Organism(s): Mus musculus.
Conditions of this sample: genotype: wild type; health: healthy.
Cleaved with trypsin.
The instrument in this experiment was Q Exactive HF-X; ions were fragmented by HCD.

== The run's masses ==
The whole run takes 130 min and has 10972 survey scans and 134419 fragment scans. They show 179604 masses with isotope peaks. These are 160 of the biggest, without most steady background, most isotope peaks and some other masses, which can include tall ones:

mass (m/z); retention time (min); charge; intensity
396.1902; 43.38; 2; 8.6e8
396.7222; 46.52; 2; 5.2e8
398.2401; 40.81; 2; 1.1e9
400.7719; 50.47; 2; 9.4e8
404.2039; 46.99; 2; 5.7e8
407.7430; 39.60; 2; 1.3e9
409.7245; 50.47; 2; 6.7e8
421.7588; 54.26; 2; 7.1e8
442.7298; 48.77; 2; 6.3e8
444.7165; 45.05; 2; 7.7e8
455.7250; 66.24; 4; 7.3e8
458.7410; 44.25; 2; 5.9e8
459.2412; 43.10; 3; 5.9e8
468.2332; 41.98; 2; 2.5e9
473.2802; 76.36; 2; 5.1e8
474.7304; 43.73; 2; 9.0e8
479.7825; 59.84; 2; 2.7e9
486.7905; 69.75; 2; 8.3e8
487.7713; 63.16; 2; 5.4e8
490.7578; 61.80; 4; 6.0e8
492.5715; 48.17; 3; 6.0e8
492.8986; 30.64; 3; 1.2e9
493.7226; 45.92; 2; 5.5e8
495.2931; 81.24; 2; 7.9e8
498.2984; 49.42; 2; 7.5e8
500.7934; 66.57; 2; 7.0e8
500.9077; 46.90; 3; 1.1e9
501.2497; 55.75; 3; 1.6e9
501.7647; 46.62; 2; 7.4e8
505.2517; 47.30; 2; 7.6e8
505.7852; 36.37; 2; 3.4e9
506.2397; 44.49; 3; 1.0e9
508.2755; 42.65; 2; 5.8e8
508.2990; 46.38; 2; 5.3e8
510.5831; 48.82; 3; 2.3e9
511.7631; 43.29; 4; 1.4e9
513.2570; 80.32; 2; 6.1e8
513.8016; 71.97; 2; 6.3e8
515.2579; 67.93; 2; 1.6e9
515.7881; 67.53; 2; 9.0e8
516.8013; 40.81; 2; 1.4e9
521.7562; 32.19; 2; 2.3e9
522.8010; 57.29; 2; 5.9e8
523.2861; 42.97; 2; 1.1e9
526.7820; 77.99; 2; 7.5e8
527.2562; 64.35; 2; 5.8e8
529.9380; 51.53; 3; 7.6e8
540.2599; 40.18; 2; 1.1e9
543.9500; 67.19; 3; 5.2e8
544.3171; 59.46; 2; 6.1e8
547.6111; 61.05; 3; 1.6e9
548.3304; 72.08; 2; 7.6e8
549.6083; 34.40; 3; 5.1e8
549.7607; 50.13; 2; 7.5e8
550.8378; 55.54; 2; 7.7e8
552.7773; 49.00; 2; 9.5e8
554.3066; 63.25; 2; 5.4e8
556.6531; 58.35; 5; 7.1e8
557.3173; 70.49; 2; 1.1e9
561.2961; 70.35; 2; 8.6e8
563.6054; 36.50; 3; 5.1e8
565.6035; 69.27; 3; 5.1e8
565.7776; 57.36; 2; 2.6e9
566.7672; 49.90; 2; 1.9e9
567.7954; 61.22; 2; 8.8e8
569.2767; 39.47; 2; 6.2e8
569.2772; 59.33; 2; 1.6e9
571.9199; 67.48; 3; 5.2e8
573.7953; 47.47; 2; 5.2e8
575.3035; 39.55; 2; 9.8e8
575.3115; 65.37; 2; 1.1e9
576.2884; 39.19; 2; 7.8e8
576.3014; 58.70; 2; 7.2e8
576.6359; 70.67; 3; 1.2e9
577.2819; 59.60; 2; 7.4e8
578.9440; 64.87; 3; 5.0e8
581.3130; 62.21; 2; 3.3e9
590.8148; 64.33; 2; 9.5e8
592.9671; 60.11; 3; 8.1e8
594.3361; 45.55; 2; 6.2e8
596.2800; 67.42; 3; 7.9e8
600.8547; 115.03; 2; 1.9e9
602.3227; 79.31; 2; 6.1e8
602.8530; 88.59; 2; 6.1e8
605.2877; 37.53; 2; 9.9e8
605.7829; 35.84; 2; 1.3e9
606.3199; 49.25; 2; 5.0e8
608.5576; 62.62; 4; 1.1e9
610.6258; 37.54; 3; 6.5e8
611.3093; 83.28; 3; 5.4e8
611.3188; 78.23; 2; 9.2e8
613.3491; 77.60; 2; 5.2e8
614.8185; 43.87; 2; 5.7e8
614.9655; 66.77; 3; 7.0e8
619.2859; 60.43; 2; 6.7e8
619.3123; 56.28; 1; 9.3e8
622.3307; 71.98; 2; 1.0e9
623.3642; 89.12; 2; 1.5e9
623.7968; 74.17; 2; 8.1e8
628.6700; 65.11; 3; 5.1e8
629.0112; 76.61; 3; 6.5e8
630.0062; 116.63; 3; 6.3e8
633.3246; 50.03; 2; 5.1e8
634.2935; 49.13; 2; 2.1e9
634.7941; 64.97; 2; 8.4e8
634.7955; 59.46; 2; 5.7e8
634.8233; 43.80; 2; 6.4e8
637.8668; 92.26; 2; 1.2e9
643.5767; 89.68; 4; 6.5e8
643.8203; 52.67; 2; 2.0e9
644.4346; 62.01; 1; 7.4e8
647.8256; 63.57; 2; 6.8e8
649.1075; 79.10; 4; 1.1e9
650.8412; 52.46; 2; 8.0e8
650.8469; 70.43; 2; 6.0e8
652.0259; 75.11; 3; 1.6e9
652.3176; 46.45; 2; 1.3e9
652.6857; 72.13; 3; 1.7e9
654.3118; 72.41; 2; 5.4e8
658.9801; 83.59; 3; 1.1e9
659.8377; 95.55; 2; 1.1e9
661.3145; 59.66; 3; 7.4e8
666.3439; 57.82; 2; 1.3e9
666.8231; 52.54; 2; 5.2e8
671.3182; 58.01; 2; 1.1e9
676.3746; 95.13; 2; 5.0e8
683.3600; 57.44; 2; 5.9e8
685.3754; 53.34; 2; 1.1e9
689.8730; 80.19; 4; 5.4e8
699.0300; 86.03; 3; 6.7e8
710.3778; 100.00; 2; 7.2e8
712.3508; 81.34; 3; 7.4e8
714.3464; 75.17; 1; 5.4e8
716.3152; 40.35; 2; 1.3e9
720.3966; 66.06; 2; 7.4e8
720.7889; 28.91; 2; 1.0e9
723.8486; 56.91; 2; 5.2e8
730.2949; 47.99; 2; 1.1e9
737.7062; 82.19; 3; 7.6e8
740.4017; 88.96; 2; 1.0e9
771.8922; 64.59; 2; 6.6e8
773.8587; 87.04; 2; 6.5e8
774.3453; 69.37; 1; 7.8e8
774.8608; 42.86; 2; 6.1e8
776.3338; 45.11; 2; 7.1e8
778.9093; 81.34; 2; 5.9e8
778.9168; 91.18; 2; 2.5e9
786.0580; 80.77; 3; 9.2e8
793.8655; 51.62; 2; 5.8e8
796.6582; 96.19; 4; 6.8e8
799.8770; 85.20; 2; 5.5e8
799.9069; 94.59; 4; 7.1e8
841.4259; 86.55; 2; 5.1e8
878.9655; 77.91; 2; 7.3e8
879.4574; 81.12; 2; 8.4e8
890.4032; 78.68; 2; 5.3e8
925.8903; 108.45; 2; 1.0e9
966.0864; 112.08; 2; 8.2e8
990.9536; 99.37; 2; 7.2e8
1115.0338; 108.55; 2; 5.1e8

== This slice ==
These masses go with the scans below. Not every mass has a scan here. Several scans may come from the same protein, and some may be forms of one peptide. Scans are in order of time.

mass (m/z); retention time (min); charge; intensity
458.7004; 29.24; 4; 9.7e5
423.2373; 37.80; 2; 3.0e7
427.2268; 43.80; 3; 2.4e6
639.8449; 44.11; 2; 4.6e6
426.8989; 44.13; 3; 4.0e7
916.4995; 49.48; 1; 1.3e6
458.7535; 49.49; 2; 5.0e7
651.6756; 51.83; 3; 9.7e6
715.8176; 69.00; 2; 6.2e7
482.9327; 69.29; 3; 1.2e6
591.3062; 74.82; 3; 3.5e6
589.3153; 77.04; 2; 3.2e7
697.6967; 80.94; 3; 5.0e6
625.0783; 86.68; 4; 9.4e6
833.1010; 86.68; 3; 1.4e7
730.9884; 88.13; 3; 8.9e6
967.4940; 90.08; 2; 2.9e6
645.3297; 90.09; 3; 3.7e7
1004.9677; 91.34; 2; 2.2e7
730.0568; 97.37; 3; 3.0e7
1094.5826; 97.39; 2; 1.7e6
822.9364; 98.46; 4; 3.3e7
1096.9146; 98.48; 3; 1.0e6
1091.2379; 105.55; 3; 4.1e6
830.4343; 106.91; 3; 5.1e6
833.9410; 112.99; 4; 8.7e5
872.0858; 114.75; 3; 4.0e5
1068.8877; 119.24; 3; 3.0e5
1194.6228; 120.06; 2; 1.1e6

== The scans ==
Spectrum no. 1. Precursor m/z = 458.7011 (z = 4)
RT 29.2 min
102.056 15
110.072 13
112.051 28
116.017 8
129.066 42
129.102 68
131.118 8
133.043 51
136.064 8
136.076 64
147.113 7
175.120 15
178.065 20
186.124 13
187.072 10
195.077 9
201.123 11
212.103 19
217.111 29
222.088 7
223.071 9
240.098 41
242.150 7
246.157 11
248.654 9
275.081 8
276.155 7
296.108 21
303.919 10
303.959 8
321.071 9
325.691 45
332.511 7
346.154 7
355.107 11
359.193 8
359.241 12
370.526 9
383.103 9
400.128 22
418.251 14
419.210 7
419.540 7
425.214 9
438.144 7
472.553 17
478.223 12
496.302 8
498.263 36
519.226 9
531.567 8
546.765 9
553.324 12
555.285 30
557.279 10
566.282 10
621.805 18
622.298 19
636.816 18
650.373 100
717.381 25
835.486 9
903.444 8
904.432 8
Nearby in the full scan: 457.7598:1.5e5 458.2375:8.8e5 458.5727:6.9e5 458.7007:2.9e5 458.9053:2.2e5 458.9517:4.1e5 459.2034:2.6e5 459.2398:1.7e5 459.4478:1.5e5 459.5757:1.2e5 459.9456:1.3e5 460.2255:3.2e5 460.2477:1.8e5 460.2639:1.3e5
Interpretation: not identified

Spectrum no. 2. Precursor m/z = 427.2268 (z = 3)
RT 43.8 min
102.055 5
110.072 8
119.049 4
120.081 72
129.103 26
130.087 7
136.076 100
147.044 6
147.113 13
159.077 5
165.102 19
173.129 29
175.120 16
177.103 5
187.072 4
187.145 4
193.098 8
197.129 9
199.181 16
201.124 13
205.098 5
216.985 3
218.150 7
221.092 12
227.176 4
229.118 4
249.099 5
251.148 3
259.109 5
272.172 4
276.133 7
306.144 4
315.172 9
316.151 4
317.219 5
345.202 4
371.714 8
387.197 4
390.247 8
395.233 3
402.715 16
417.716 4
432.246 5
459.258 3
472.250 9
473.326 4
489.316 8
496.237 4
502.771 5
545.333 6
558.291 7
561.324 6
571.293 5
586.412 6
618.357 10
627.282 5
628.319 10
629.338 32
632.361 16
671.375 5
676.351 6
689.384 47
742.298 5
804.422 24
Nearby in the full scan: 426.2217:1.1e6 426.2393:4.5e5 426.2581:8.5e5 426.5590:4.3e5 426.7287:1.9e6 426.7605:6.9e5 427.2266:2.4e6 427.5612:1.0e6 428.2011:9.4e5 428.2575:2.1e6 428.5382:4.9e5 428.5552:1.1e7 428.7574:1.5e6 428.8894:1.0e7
Interpretation: FQSLN[Deamidated]AEVSKR (99%)
Source protein: Leukocyte elastase inhibitor A (Serpinb1a, Q9D154)
Labelled peaks:
175.120: y1
390.247: y3
489.316: y4
618.357: y5
345.202: y6 2+
804.422: y7
402.715: y7 2+
459.258: y8 2+
502.771: y9 2+
276.133: b2
558.291: y10-NH3 2+
259.109: b2-NH3
316.151: int SLN[Deamidated]
102.055: imm(E)
120.081: imm(F)

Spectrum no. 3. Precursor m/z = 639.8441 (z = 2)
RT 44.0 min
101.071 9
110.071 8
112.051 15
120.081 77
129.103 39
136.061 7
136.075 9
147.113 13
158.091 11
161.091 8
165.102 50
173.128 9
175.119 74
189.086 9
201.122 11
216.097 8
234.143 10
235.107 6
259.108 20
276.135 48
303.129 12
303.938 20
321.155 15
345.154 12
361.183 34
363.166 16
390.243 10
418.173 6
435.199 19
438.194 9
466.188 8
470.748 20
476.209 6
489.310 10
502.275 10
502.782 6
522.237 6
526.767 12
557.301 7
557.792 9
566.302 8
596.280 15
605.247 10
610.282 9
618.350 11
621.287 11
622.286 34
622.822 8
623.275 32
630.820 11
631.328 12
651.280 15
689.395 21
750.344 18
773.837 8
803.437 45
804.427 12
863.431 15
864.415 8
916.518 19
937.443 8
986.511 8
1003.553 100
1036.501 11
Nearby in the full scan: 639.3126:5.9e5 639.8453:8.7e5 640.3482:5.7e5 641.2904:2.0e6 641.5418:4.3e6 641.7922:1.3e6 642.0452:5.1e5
Against scan 2, this peptide measures about 0.98 Da lighter. The peaks in common include that scan's b2, y1, y3, y4 and y5. Moved by the same mass, divided by the ion's charge: that scan's y7 to 803.437, y9 2+ to 502.275.
Interpretation: FQSLNAEVSKR (99%)
Source protein: Leukocyte elastase inhibitor A (Serpinb1a, Q9D154)
Labelled peaks:
175.119: y1
390.243: y3
489.310: y4
618.350: y5
689.395: y6
803.437: y7
916.518: y8
1003.553: y9
502.275: y9 2+
566.302: y10 2+
276.135: b2
363.166: b3
158.091: y1-NH3
986.511: y9-NH3
557.301: y10-H2O 2+
557.792: y10-NH3 2+
259.108: b2-NH3
345.154: b3-H2O
631.328: precursor-NH3 2+
173.128: int SL-CO
201.122: int SL
216.097: int QS
101.071: imm(Q)
120.081: imm(F)

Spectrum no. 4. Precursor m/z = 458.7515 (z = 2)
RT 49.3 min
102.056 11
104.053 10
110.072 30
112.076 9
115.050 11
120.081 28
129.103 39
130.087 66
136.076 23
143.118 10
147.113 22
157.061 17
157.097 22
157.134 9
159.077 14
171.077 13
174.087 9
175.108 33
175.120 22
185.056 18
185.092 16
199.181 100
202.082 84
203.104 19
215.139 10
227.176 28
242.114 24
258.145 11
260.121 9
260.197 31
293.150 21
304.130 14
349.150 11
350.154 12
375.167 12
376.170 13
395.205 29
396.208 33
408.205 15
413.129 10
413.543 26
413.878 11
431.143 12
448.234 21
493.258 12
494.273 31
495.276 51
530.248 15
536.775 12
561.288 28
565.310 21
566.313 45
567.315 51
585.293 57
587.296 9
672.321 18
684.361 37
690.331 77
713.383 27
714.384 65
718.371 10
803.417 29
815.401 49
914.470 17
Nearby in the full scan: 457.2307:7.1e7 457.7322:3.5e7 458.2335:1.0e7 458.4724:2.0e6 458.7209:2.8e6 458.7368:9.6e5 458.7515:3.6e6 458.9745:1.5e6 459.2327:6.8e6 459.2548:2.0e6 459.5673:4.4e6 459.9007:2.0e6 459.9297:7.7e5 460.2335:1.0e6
Interpretation: LLEGEDIK (99%)
Source protein: Keratin, type I cytoskeletal 20 (Krt20, Q9D312) (or a close relative)
Labelled peaks:
147.113: y1
260.197: y2
561.288: y5
690.331: y6
803.417: y7
227.176: b2
129.103: y1-H2O
130.087: y1-NH3
672.321: y6-H2O
199.181: a2
431.143: int EGED
102.056: imm(E)
Likely also present: TTTSAVMVHC[Carbamidomethyl]LR/3 at m/z 459.23, with y1 175.120, b2 203.104, y3 448.234, y4 585.293, y5 684.361, y6 815.401, y7 914.470

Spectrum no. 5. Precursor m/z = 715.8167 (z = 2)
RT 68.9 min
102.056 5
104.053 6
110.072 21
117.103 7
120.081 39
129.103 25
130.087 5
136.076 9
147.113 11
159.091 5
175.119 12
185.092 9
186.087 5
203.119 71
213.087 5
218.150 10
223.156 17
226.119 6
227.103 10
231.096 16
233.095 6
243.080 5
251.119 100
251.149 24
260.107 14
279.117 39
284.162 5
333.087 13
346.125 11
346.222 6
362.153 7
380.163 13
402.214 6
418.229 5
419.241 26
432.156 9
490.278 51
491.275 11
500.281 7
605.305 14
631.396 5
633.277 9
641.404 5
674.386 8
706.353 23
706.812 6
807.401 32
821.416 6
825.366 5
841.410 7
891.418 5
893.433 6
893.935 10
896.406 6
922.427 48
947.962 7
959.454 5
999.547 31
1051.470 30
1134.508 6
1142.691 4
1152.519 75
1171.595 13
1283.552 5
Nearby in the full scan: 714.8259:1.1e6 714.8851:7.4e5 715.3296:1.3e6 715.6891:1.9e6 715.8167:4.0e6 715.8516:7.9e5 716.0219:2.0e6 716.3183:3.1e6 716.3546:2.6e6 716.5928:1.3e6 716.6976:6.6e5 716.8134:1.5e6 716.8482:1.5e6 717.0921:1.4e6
Interpretation: FMTEDTTDAPFR (99%)
Source protein: Leukocyte elastase inhibitor A (Serpinb1a, Q9D154)
Labelled peaks:
175.119: y1
419.241: y3
490.278: y4
605.305: y5
706.353: y6
807.401: y7
922.427: y8
1051.470: y9
1152.519: y10
1283.552: y11
279.117: b2
380.163: b3
402.214: y3-NH3
1134.508: y10-H2O
633.277: y11-H2O 2+
362.153: b3-H2O
251.119: a2
706.812: precursor-H2O 2+
213.087: int TE-H2O
231.096: int TE
233.095: int MT
346.125: int TED
102.056: imm(E)
104.053: imm(M)
120.081: imm(F)

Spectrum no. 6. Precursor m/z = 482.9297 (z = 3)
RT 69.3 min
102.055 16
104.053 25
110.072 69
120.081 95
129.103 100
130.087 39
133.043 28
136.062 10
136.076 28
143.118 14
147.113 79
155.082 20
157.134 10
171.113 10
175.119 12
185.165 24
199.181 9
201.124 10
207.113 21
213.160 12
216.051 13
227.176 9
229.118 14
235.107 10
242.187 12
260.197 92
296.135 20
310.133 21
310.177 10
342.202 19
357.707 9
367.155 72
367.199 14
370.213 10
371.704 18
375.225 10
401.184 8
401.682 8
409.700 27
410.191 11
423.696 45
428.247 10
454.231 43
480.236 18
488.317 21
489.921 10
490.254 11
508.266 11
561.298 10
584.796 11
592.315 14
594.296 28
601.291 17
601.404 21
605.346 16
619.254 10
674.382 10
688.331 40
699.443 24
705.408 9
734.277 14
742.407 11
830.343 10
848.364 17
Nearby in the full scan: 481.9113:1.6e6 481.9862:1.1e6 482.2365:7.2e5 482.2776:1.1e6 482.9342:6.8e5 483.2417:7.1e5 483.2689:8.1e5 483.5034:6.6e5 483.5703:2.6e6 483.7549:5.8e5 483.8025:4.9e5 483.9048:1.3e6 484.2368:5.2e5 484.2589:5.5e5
Interpretation: QNQE[Dehydrated]HNILLDIK (80%)
Source protein: Keratin, type I cytoskeletal 20 (Krt20, Q9D312) (or a close relative), if the peptide is right
Labelled peaks:
147.113: y1
260.197: y2
375.225: y3
619.254: b5
310.133: b5 2+
367.155: b6 2+
423.696: b7 2+
480.236: b8 2+
594.296: b10 2+
129.103: y1-H2O
130.087: y1-NH3
242.187: y2-H2O
342.202: int LLD
110.072: imm(H)

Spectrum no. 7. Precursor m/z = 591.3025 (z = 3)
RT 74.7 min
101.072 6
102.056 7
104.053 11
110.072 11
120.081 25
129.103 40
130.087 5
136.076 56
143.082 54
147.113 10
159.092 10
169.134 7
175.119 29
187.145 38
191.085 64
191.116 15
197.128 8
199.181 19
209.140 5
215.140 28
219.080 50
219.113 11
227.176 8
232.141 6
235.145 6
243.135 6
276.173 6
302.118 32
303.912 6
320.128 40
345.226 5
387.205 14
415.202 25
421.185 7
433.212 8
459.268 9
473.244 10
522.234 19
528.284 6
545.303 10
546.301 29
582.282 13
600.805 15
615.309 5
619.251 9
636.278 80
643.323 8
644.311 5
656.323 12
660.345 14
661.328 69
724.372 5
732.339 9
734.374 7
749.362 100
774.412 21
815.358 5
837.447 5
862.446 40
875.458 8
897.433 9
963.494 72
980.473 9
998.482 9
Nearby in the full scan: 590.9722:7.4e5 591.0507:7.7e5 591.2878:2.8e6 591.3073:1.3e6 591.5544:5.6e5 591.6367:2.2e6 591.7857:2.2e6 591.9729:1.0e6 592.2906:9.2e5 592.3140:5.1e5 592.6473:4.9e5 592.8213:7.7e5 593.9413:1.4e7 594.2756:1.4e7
Interpretation: FKIEESYTLN[Deamidated]SNLGR (98%)
Source protein: Leukocyte elastase inhibitor A (Serpinb1a, Q9D154)
Labelled peaks:
175.119: y1
232.141: y2
345.226: y3
459.268: y4
546.301: y5
661.328: y6
774.412: y7
875.458: y8
276.173: b2
734.374: b6
897.433: b7
998.482: b8
643.323: y6-H2O
980.473: b8-H2O
102.056: imm(E)
120.081: imm(F)
136.076: imm(Y)

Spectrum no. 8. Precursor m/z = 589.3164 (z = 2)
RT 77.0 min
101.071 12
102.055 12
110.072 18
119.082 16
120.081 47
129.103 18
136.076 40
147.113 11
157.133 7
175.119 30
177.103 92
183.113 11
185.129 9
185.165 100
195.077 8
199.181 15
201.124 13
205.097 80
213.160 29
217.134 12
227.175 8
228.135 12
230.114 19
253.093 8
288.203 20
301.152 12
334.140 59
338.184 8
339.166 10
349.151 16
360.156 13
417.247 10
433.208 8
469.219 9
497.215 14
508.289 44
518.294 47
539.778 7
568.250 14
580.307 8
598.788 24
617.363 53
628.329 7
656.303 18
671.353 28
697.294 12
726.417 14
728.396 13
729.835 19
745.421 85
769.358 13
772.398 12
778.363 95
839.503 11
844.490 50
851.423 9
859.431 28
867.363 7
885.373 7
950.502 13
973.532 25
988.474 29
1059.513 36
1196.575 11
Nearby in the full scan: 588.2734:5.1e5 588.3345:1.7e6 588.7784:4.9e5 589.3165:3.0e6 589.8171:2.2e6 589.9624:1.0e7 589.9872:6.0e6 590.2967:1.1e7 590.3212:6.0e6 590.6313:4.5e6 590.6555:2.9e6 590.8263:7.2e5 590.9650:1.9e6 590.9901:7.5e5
Interpretation: GFEVQVTELR (99%)
Source protein: Keratin, type I cytoskeletal 20 (Krt20, Q9D312) (or a close relative)
Labelled peaks:
175.119: y1
288.203: y2
417.247: y3
518.294: y4
617.363: y5
745.421: y6
844.490: y7
973.532: y8
205.097: b2
334.140: b3
433.208: b4
728.396: y6-NH3
177.103: a2
580.307: precursor-H2O 2+
183.113: int VT-H2O
201.124: int VT
228.135: int VQ
101.071: imm(Q)
102.055: imm(E)
120.081: imm(F)
Likely also present: LVPFDHAESTYGLYR/3 at m/z 589.96, with b2 213.160, y2 338.184, y4 508.289, y5 671.353, y6 772.398, y7 859.431, y8 988.474, y9 1059.513, y10 1196.575

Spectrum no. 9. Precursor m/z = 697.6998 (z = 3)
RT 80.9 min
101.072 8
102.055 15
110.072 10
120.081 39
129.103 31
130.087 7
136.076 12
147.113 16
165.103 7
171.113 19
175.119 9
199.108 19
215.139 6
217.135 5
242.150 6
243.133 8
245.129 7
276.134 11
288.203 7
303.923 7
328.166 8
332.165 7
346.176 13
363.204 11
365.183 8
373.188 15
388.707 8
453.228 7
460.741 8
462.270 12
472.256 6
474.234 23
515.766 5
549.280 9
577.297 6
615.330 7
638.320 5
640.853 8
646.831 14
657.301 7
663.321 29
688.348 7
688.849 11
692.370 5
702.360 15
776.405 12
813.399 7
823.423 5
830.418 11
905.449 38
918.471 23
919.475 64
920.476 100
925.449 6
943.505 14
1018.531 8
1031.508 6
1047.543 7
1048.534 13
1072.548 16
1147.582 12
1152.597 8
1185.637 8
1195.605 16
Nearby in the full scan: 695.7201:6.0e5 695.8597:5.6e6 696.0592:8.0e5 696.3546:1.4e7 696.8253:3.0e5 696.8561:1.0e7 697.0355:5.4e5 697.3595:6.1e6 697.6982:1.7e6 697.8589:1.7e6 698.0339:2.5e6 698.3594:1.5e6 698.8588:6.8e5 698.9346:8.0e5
Interpretation: RTYQNLEIELQSHLSMK isolated at M+1 (99%)
Source protein: Keratin, type I cytoskeletal 20 (Krt20, Q9D312) (or a close relative)
Labelled peaks:
147.113: y1
365.183: y3
615.330: y5
702.360: y6
830.418: y7
943.505: y8
472.256: y8 2+
1072.548: y9
1185.637: y10
549.280: b4
663.321: b5
332.165: b5 2+
776.405: b6
388.707: b6 2+
905.449: b7
453.228: b7 2+
1018.531: b8
1147.582: b9
129.103: y1-H2O
130.087: y1-NH3
813.399: y7-NH3
101.072: imm(Q)
102.055: imm(E)
110.072: imm(H)
136.076: imm(Y)

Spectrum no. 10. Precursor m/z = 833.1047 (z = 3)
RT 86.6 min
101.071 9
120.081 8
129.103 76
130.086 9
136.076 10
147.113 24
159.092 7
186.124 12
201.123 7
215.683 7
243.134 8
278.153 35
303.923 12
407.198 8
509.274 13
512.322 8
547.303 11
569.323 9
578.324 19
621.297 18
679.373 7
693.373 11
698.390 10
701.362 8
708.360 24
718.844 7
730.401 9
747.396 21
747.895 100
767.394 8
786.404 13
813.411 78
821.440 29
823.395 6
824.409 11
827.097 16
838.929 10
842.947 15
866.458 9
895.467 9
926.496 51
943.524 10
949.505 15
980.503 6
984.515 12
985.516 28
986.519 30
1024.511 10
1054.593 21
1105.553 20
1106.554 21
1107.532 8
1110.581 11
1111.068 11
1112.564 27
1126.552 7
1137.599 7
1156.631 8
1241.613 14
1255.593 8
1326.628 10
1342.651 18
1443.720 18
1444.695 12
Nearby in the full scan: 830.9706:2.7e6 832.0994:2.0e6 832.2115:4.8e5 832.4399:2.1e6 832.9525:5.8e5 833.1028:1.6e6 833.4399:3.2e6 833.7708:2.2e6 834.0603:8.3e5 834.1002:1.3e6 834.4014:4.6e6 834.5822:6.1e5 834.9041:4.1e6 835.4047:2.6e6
Interpretation: RLLEGEDIKTTEYQLSTLEMK (99%)
Source protein: Keratin, type I cytoskeletal 20 (Krt20, Q9D312) (or a close relative)
Labelled peaks:
147.113: y1
278.153: y2
407.198: y3
708.360: y6
821.440: y7
949.505: y8
1112.564: y9
1241.613: y10
1342.651: y11
1443.720: y12
786.404: y13 2+
842.947: y14 2+
512.322: b4
698.390: b6
813.411: b7
926.496: b8
1054.593: b9
578.324: b10 2+
693.373: b12 2+
838.929: b14 2+
895.467: b15 2+
1110.581: b19 2+
129.103: y1-H2O
130.086: y1-NH3
1105.553: y19-H2O 2+
569.323: b10-H2O 2+
980.503: b17-H2O 2+
827.097: precursor-H2O 3+
201.123: int LS
243.134: int LE
101.071: imm(Q)
136.076: imm(Y)

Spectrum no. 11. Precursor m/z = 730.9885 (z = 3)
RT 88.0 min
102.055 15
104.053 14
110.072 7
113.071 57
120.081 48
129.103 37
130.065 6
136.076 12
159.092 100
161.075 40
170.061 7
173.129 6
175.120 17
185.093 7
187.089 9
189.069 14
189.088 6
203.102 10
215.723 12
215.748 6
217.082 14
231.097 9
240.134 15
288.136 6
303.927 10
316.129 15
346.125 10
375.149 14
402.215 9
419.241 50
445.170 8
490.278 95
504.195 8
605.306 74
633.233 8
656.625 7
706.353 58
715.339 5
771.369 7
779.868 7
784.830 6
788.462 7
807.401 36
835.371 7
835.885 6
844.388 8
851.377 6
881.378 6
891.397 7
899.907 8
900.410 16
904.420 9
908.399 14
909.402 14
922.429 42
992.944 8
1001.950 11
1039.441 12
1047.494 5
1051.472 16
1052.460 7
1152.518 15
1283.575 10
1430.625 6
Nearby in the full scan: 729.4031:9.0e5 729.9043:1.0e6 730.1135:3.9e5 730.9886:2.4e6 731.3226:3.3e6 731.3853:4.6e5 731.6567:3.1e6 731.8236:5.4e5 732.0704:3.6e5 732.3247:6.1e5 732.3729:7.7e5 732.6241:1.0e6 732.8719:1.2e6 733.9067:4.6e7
Compared with scan 5, the neutral mass is about 760.32 Da heavier. Shared peaks include scan 5's y3, y4, y5, y6, y7, y8, y9 and y10. Moved by the same mass: that scan's b2 to 1039.441 (b8 here).
Interpretation: GMWEEKFMTEDTTDAPFR (99%)
Source protein: Leukocyte elastase inhibitor A (Serpinb1a, Q9D154)
Labelled peaks:
175.120: y1
419.241: y3
490.278: y4
605.306: y5
706.353: y6
807.401: y7
922.429: y8
1051.472: y9
1152.518: y10
1430.625: y12
779.868: y13 2+
844.388: y14 2+
1001.950: y16 2+
189.069: b2
375.149: b3
504.195: b4
633.233: b5
908.399: b7
1039.441: b8
402.215: y3-NH3
904.420: y8-H2O
899.907: y15-H2O 2+
992.944: y16-H2O 2+
784.830: b13-H2O 2+
161.075: a2
185.093: int TT-H2O
189.088: int DT-CO
203.102: int TT
217.082: int DT
231.097: int TE
288.136: int WE-CO
316.129: int WE
346.125: int TED
445.170: int WEE
102.055: imm(E)
104.053: imm(M)
120.081: imm(F)
159.092: imm(W)
900.410: y15-H2O 2+ 13C
909.402: b7 13C

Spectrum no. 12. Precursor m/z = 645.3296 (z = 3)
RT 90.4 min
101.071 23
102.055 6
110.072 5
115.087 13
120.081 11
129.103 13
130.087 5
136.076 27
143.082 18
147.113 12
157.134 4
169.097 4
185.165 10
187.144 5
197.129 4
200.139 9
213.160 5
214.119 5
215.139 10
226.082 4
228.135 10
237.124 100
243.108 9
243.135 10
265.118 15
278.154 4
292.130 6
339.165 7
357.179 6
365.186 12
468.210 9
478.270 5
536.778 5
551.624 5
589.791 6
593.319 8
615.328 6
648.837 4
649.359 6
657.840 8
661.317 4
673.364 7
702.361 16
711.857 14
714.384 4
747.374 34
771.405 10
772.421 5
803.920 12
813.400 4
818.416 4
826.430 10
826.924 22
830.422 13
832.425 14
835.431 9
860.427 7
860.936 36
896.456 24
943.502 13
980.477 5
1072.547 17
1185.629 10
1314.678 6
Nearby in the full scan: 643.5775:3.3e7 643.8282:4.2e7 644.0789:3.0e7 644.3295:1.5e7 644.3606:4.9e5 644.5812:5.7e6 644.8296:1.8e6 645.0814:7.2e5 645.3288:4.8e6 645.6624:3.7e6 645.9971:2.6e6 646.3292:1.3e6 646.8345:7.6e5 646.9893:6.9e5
Interpretation: TYQNLEIELQSHLSMK (99%)
Source protein: Keratin, type I cytoskeletal 20 (Krt20, Q9D312) (or a close relative)
Labelled peaks:
147.113: y1
278.154: y2
365.186: y3
478.270: y4
615.328: y5
702.361: y6
830.422: y7
943.502: y8
1072.547: y9
536.778: y9 2+
1185.629: y10
593.319: y10 2+
1314.678: y11
657.840: y11 2+
714.384: y12 2+
771.405: y13 2+
835.431: y14 2+
265.118: b2
129.103: y1-H2O
130.087: y1-NH3
813.400: y7-NH3
648.837: y11-H2O 2+
826.430: y14-H2O 2+
826.924: y14-NH3 2+
237.124: a2
200.139: int NL-CO
215.139: int LE-CO
228.135: int NL
243.108: int QN
243.135: int LE
292.130: int YQ
339.165: int NLE-H2O
357.179: int NLE
101.071: imm(Q)
102.055: imm(E)
110.072: imm(H)
136.076: imm(Y)

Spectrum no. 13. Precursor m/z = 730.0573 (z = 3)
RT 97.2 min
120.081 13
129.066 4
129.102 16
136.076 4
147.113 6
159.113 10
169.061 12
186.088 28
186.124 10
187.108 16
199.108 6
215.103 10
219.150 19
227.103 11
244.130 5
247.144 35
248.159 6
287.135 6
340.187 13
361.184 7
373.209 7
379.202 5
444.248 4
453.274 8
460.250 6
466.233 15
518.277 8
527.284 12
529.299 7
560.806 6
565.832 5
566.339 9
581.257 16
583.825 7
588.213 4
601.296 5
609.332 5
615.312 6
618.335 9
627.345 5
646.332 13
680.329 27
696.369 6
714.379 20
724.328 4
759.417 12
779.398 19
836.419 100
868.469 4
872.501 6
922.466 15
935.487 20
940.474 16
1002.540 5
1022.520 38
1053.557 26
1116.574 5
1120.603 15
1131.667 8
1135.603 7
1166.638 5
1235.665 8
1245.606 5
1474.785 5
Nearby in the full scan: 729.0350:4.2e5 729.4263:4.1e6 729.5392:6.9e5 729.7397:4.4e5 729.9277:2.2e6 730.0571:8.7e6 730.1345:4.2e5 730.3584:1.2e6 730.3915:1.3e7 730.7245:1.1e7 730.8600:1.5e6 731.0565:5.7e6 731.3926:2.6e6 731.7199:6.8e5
Interpretation: GQTEGKIPELLSVGVVDSMTK (99%)
Source protein: Leukocyte elastase inhibitor A (Serpinb1a, Q9D154)
Labelled peaks:
147.113: y1
248.159: y2
379.202: y3
466.233: y4
581.257: y5
680.329: y6
779.398: y7
836.419: y8
935.487: y9
1022.520: y10
1135.603: y11
1474.785: y14
186.088: b2
287.135: b3
601.296: b6
714.379: b7
940.474: b9
1053.557: b10
527.284: b10 2+
1166.638: b11
583.825: b11 2+
627.345: b12 2+
129.102: y1-H2O
169.061: b2-NH3
696.369: b7-H2O
922.466: b9-H2O
518.277: b10-H2O 2+
1235.665: b12-H2O
618.335: b12-H2O 2+
159.113: int SV-CO
186.124: int GK
187.108: int SV
199.108: int PE-CO
227.103: int PE
244.130: int SVG
340.187: int IPE
453.274: int IPEL
Likely also present: DVEDEILWVGER/2 at m/z 730.36, with b2 215.103, y3 361.184, y4 460.250, b5 588.213, y5 646.332, y6 759.417, y7 872.501, y9 1116.574, y10 1245.606

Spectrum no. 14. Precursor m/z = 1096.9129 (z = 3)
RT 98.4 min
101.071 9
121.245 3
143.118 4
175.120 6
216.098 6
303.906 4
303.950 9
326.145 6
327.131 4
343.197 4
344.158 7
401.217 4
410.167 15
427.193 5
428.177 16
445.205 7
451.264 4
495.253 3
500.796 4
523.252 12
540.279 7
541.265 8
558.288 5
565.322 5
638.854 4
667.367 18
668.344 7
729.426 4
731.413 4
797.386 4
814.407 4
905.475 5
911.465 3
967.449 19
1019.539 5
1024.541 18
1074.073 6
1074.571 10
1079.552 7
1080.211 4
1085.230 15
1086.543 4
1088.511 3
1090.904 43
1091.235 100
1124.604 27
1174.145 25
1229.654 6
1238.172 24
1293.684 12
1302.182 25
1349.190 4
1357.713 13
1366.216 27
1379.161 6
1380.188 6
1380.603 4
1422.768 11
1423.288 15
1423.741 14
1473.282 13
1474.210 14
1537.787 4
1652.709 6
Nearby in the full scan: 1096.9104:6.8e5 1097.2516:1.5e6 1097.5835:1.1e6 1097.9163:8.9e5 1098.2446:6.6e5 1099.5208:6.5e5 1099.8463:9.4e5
Interpretation: QSQTLQQQVTVNTEELKGFEVQVTELRR (99%)
Source protein: Keratin, type I cytoskeletal 20 (Krt20, Q9D312) (or a close relative)
Labelled peaks:
175.120: y1
451.264: y7 2+
500.796: y8 2+
565.322: y9 2+
638.854: y10 2+
667.367: y11 2+
731.413: y12 2+
1024.541: y17 2+
1074.073: y18 2+
1124.604: y19 2+
1174.145: y20 2+
1238.172: y21 2+
1302.182: y22 2+
1366.216: y23 2+
1422.768: y24 2+
1473.282: y25 2+
216.098: b2
344.158: b3
445.205: b4
558.288: b5
814.407: b7
1229.654: y21-NH3 2+
1293.684: y22-NH3 2+
1357.713: y23-NH3 2+
326.145: b3-H2O
327.131: b3-NH3
427.193: b4-H2O
428.177: b4-NH3
540.279: b5-H2O
541.265: b5-NH3
668.344: b6-H2O
797.386: b7-NH3
101.071: a1
1090.904: precursor-H2O 3+
1091.235: precursor-NH3 3+
343.197: int QTL
1074.571: y18 2+ 13C

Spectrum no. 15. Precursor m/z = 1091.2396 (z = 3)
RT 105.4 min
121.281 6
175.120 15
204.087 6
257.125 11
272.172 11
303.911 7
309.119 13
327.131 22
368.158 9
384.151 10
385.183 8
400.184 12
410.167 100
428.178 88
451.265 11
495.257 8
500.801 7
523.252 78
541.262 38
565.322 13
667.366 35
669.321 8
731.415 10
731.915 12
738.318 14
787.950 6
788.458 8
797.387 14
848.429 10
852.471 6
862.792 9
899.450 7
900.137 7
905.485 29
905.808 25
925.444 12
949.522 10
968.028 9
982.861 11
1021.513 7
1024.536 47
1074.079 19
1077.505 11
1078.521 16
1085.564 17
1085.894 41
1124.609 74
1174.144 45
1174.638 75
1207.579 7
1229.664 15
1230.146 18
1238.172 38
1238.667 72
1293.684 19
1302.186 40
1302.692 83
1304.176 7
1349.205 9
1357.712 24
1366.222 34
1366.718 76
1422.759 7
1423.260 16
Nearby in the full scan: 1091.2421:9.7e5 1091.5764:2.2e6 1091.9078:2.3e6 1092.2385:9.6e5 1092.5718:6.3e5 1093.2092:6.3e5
Relative to scan 14, this peptide measures about 17.02 Da lighter. The peaks in common include that scan's y17 2+, y18 2+, y19 2+, y20 2+, y21 2+, y22 2+, y23 2+ and y24 2+. Shifted by that mass: scan 14's b3 to 327.131, b4 to 428.178, b5 to 541.262, b7 to 797.387.
Interpretation: [Gln->pyro-Glu]-QSQTLQQQVTVNTEELKGFEVQVTELRR (99%)
Source protein: Keratin, type I cytoskeletal 20 (Krt20, Q9D312) (or a close relative)
Labelled peaks:
175.120: y1
451.265: y7 2+
500.801: y8 2+
565.322: y9 2+
667.366: y11 2+
731.415: y12 2+
787.950: y13 2+
852.471: y14 2+
1024.536: y17 2+
1074.079: y18 2+
1124.609: y19 2+
1174.144: y20 2+
1238.172: y21 2+
1302.186: y22 2+
1366.222: y23 2+
1422.759: y24 2+
327.131: b3
428.178: b4
541.262: b5
669.321: b6
797.387: b7
925.444: b8
1229.664: y21-NH3 2+
1293.684: y22-NH3 2+
1357.712: y23-NH3 2+
309.119: b3-H2O
410.167: b4-H2O
523.252: b5-H2O
1207.579: b11-NH3
400.184: a4
1085.564: precursor-NH3 3+
257.125: int QQ
385.183: int QQQ
731.915: y12 2+ 13C
788.458: y13 2+ 13C
1085.894: precursor-NH3 3+ 13C
1174.638: y20 2+ 13C
1238.667: y21 2+ 13C
1302.692: y22 2+ 13C
1366.718: y23 2+ 13C
1423.260: y24 2+ 13C

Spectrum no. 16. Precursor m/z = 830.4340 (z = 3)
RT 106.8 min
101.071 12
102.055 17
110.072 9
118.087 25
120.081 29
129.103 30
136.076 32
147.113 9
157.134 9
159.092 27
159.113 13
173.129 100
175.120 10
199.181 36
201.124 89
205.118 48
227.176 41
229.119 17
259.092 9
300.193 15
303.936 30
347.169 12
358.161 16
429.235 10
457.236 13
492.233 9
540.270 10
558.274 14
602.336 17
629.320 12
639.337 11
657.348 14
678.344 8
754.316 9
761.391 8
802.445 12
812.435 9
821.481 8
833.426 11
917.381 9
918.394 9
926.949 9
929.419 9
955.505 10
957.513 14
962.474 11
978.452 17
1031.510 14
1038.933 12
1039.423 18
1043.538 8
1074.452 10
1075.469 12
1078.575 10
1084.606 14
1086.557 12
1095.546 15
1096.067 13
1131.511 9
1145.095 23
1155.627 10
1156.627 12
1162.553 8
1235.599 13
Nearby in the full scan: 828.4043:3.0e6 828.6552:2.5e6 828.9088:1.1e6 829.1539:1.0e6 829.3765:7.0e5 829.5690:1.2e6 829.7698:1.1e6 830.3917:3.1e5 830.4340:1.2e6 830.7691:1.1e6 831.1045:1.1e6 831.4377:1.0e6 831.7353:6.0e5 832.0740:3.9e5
Interpretation: TVVEEVVDGKVVSSEVKEIEESV (99%)
Source protein: Keratin, type I cytoskeletal 20 (Krt20, Q9D312) (or a close relative)
Labelled peaks:
118.087: y1
205.118: y2
833.426: y7
1235.599: y11
1095.546: y20 2+
1145.095: y21 2+
201.124: b2
300.193: b3
429.235: b4
558.274: b5
657.348: b6
1155.627: b11
957.513: b18 2+
1078.575: b20 2+
1043.538: y9-H2O
1086.557: y20-H2O 2+
540.270: b5-H2O
639.337: b6-H2O
173.129: a2
229.119: int VE
259.092: int EE
358.161: int VEE
102.055: imm(E)
1156.627: b11 13C

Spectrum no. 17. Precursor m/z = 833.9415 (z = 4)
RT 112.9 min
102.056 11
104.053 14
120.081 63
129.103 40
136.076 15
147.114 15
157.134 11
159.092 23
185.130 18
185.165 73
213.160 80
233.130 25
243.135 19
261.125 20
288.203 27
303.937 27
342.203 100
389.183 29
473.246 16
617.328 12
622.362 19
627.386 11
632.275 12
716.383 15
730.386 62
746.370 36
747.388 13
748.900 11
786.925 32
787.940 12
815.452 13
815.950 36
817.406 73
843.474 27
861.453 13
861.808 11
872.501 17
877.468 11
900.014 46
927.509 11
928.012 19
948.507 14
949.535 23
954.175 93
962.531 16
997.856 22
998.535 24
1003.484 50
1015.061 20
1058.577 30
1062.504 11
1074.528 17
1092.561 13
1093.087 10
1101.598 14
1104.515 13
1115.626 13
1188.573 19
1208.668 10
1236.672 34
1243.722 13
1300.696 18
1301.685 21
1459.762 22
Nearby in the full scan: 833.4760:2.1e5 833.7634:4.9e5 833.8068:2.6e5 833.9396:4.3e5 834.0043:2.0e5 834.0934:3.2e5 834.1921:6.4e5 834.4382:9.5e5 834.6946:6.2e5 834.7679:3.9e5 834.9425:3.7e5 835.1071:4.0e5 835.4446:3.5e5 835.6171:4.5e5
Interpretation: VLEMPYQGGELSMVILLPKDIEDESTGLKK (99%)
Source protein: Leukocyte elastase inhibitor A (Serpinb1a, Q9D154)
Labelled peaks:
147.114: y1
877.468: y8
1459.762: y13
730.386: y13 2+
786.925: y14 2+
843.474: y15 2+
900.014: y16 2+
949.535: y17 2+
1015.061: y18 2+
1058.577: y19 2+
1236.672: y23 2+
1300.696: y24 2+
954.175: y26 3+
997.856: y27 3+
213.160: b2
342.203: b3
473.246: b4
1104.515: b10
129.103: y1-H2O
1101.598: y10-H2O
185.165: a2
233.130: int PY-CO
243.135: int LE
261.125: int PY
389.183: int PYQ
102.056: imm(E)
104.053: imm(M)
136.076: imm(Y)

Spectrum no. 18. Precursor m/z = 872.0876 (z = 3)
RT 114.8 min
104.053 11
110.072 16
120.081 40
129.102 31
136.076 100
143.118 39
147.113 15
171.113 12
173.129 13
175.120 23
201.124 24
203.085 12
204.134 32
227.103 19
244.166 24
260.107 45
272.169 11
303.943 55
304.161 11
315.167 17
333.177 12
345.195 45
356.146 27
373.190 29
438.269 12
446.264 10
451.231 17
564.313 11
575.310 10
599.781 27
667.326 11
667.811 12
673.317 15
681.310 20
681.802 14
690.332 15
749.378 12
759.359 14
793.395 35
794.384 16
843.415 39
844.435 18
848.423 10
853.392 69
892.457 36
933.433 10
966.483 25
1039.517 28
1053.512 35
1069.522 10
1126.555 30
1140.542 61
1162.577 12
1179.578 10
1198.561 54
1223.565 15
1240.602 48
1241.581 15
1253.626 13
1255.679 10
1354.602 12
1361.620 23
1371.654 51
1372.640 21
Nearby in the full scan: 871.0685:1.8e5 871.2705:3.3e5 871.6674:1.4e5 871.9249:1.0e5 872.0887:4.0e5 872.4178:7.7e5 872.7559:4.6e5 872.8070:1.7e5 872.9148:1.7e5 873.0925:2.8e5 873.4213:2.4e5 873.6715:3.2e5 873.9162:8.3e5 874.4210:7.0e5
Interpretation: GINDSKDLPEEYLSSIYDEIEGK (99%)
Source protein: Brefeldin A-inhibited guanine nucleotide-exchange protein 2 (Arfgef2, A2A5R2)
Labelled peaks:
147.113: y1
204.134: y2
333.177: y3
446.264: y4
575.310: y5
690.332: y6
853.392: y7
966.483: y8
1053.512: y9
1140.542: y10
1253.626: y11
171.113: b2
843.415: b8
1069.522: b10
1198.561: b11
599.781: b11 2+
1361.620: b12
681.310: b12 2+
129.102: y1-H2O
315.167: y3-H2O
143.118: a2
173.129: int LS-CO
201.124: int LS
227.103: int PE
356.146: int PEE
136.076: imm(Y)

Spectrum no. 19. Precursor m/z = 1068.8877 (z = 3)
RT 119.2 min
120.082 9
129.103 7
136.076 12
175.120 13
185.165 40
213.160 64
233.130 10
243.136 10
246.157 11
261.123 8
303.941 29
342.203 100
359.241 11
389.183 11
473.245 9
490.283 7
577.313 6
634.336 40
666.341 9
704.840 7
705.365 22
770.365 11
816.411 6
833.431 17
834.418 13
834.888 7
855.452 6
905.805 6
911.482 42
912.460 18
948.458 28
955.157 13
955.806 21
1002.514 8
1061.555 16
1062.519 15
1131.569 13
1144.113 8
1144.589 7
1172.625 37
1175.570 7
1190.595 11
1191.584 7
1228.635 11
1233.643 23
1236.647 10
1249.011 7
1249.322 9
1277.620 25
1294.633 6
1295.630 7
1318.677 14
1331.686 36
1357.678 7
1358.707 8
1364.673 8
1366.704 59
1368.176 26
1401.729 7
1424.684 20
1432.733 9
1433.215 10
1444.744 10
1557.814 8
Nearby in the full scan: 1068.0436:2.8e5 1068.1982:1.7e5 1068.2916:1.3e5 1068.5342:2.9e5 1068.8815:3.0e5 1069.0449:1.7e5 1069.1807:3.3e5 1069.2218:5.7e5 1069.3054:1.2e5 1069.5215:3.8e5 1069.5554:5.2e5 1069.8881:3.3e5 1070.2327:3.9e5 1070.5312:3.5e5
Compared with scan 17, the neutral mass is about 128.10 Da lighter. Shared peaks include that scan's b2, b3 and b4. Shifted by that mass, divided by the ion's charge: that scan's y13 to 1331.686 (y12 here), y13 2+ to 666.341 (y12 2+ here), y23 2+ to 1172.625 (y22 2+ here), y24 2+ to 1236.647 (y23 2+ here), y27 3+ to 955.157 (y26 3+ here).
Interpretation: VLEMPYQGGELSMVILLPKDIEDESTGLK (90%)
Source protein: Leukocyte elastase inhibitor A (Serpinb1a, Q9D154)
Labelled peaks:
634.336: y6
1331.686: y12
666.341: y12 2+
1444.744: y13
1557.814: y14
1144.113: y21 2+
1172.625: y22 2+
1236.647: y23 2+
1366.704: y25 2+
955.157: y26 3+
213.160: b2
342.203: b3
473.245: b4
1228.635: b22 2+
129.103: y1-H2O
1357.678: y25-H2O 2+
1277.620: b23-NH3 2+
185.165: a2
233.130: int PY-CO
243.136: int LE
261.123: int PY
389.183: int PYQ
136.076: imm(Y)

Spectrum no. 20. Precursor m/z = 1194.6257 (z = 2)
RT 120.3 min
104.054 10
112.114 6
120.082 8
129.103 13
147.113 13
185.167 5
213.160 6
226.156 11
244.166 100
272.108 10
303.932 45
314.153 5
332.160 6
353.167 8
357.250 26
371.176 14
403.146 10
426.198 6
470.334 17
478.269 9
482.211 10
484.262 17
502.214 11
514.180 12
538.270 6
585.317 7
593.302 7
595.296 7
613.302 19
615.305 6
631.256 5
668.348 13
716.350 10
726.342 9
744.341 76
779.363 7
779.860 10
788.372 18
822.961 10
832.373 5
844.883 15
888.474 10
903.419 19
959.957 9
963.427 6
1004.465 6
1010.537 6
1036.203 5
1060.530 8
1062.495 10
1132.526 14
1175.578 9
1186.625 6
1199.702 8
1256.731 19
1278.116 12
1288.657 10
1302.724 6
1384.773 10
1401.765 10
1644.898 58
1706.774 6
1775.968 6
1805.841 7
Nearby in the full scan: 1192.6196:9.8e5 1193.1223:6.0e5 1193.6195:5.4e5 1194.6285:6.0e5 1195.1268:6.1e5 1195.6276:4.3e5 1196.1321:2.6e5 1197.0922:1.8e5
Interpretation: C[Pyro-carbamidomethyl]KVLEMPYQGGELSMVILLPK (75%)
Source protein: Leukocyte elastase inhibitor A (Serpinb1a, Q9D154), if the peptide is right
Labelled peaks:
147.113: y1
244.166: y2
357.250: y3
470.334: y4
1199.702: y11
1256.731: y12
1384.773: y13
1644.898: y15
822.961: y15 2+
1775.968: y16
888.474: y16 2+
272.108: b2
371.176: b3
484.262: b4
613.302: b5
744.341: b6
1004.465: b8
1132.526: b9
788.372: b14 2+
1706.774: b15
1805.841: b16
903.419: b16 2+
959.957: b17 2+
129.103: y1-H2O
226.156: y2-H2O
353.167: b3-H2O
595.296: b5-H2O
726.342: b6-H2O
779.363: b14-H2O 2+
779.860: b14-NH3 2+
844.883: b15-H2O 2+
716.350: a6
185.167: int VL-CO
213.160: int VL
104.054: imm(M)

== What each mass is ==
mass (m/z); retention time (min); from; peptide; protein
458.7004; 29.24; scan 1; not assigned; -
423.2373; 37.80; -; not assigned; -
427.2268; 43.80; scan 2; FQSLN[Deamidated]AEVSKR; Serpinb1a
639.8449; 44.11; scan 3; FQSLNAEVSKR; Serpinb1a
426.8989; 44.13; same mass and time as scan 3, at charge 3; FQSLNAEVSKR; Serpinb1a
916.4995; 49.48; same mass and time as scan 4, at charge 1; LLEGEDIK; Krt20 (or a close relative)
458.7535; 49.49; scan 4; LLEGEDIK; Krt20 (or a close relative)
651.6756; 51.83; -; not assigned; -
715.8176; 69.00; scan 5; FMTEDTTDAPFR; Serpinb1a
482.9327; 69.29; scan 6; QNQE[Dehydrated]HNILLDIK (uncertain); Krt20 (or a close relative), if the peptide is right
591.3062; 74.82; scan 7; FKIEESYTLN[Deamidated]SNLGR; Serpinb1a
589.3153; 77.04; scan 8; GFEVQVTELR; Krt20 (or a close relative)
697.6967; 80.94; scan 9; RTYQNLEIELQSHLSMK isolated at M+1; Krt20 (or a close relative)
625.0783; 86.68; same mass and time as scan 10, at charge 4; RLLEGEDIKTTEYQLSTLEMK; Krt20 (or a close relative)
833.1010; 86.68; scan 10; RLLEGEDIKTTEYQLSTLEMK; Krt20 (or a close relative)
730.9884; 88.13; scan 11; GMWEEKFMTEDTTDAPFR; Serpinb1a
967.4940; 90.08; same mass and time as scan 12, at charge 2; TYQNLEIELQSHLSMK; Krt20 (or a close relative)
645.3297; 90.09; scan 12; TYQNLEIELQSHLSMK; Krt20 (or a close relative)
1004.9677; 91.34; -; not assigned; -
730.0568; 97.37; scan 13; GQTEGKIPELLSVGVVDSMTK; Serpinb1a
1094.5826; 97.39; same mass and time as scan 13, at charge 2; GQTEGKIPELLSVGVVDSMTK; Serpinb1a
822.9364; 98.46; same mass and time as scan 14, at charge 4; QSQTLQQQVTVNTEELKGFEVQVTELRR; Krt20 (or a close relative)
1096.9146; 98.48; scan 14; QSQTLQQQVTVNTEELKGFEVQVTELRR; Krt20 (or a close relative)
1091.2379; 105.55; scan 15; [Gln->pyro-Glu]-QSQTLQQQVTVNTEELKGFEVQVTELRR; Krt20 (or a close relative)
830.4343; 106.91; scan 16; TVVEEVVDGKVVSSEVKEIEESV; Krt20 (or a close relative)
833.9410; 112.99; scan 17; VLEMPYQGGELSMVILLPKDIEDESTGLKK; Serpinb1a
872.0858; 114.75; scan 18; GINDSKDLPEEYLSSIYDEIEGK; Arfgef2
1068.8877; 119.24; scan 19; VLEMPYQGGELSMVILLPKDIEDESTGLK; Serpinb1a
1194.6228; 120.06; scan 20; C[Pyro-carbamidomethyl]KVLEMPYQGGELSMVILLPK (uncertain); Serpinb1a, if the peptide is right

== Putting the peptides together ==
- Scans 2, 3, 5, 7, 11, 13, 17 and 19: 7 peptides of Leukocyte elastase inhibitor A (Serpinb1a, Q9D154). These scans cover residues 70-80, 138-158, 169-186, 216-245 and 276-290 of its 379 residues. Scan 20 may belong here too.
- Scans 4, 8, 9, 10, 12, 14, 15 and 16: 7 peptides of Keratin, type I cytoskeletal 20 (Krt20, Q9D312). These scans cover residues 271-314, 379-399 and 409-431 of its 431 residues. Scan 6 may belong here too.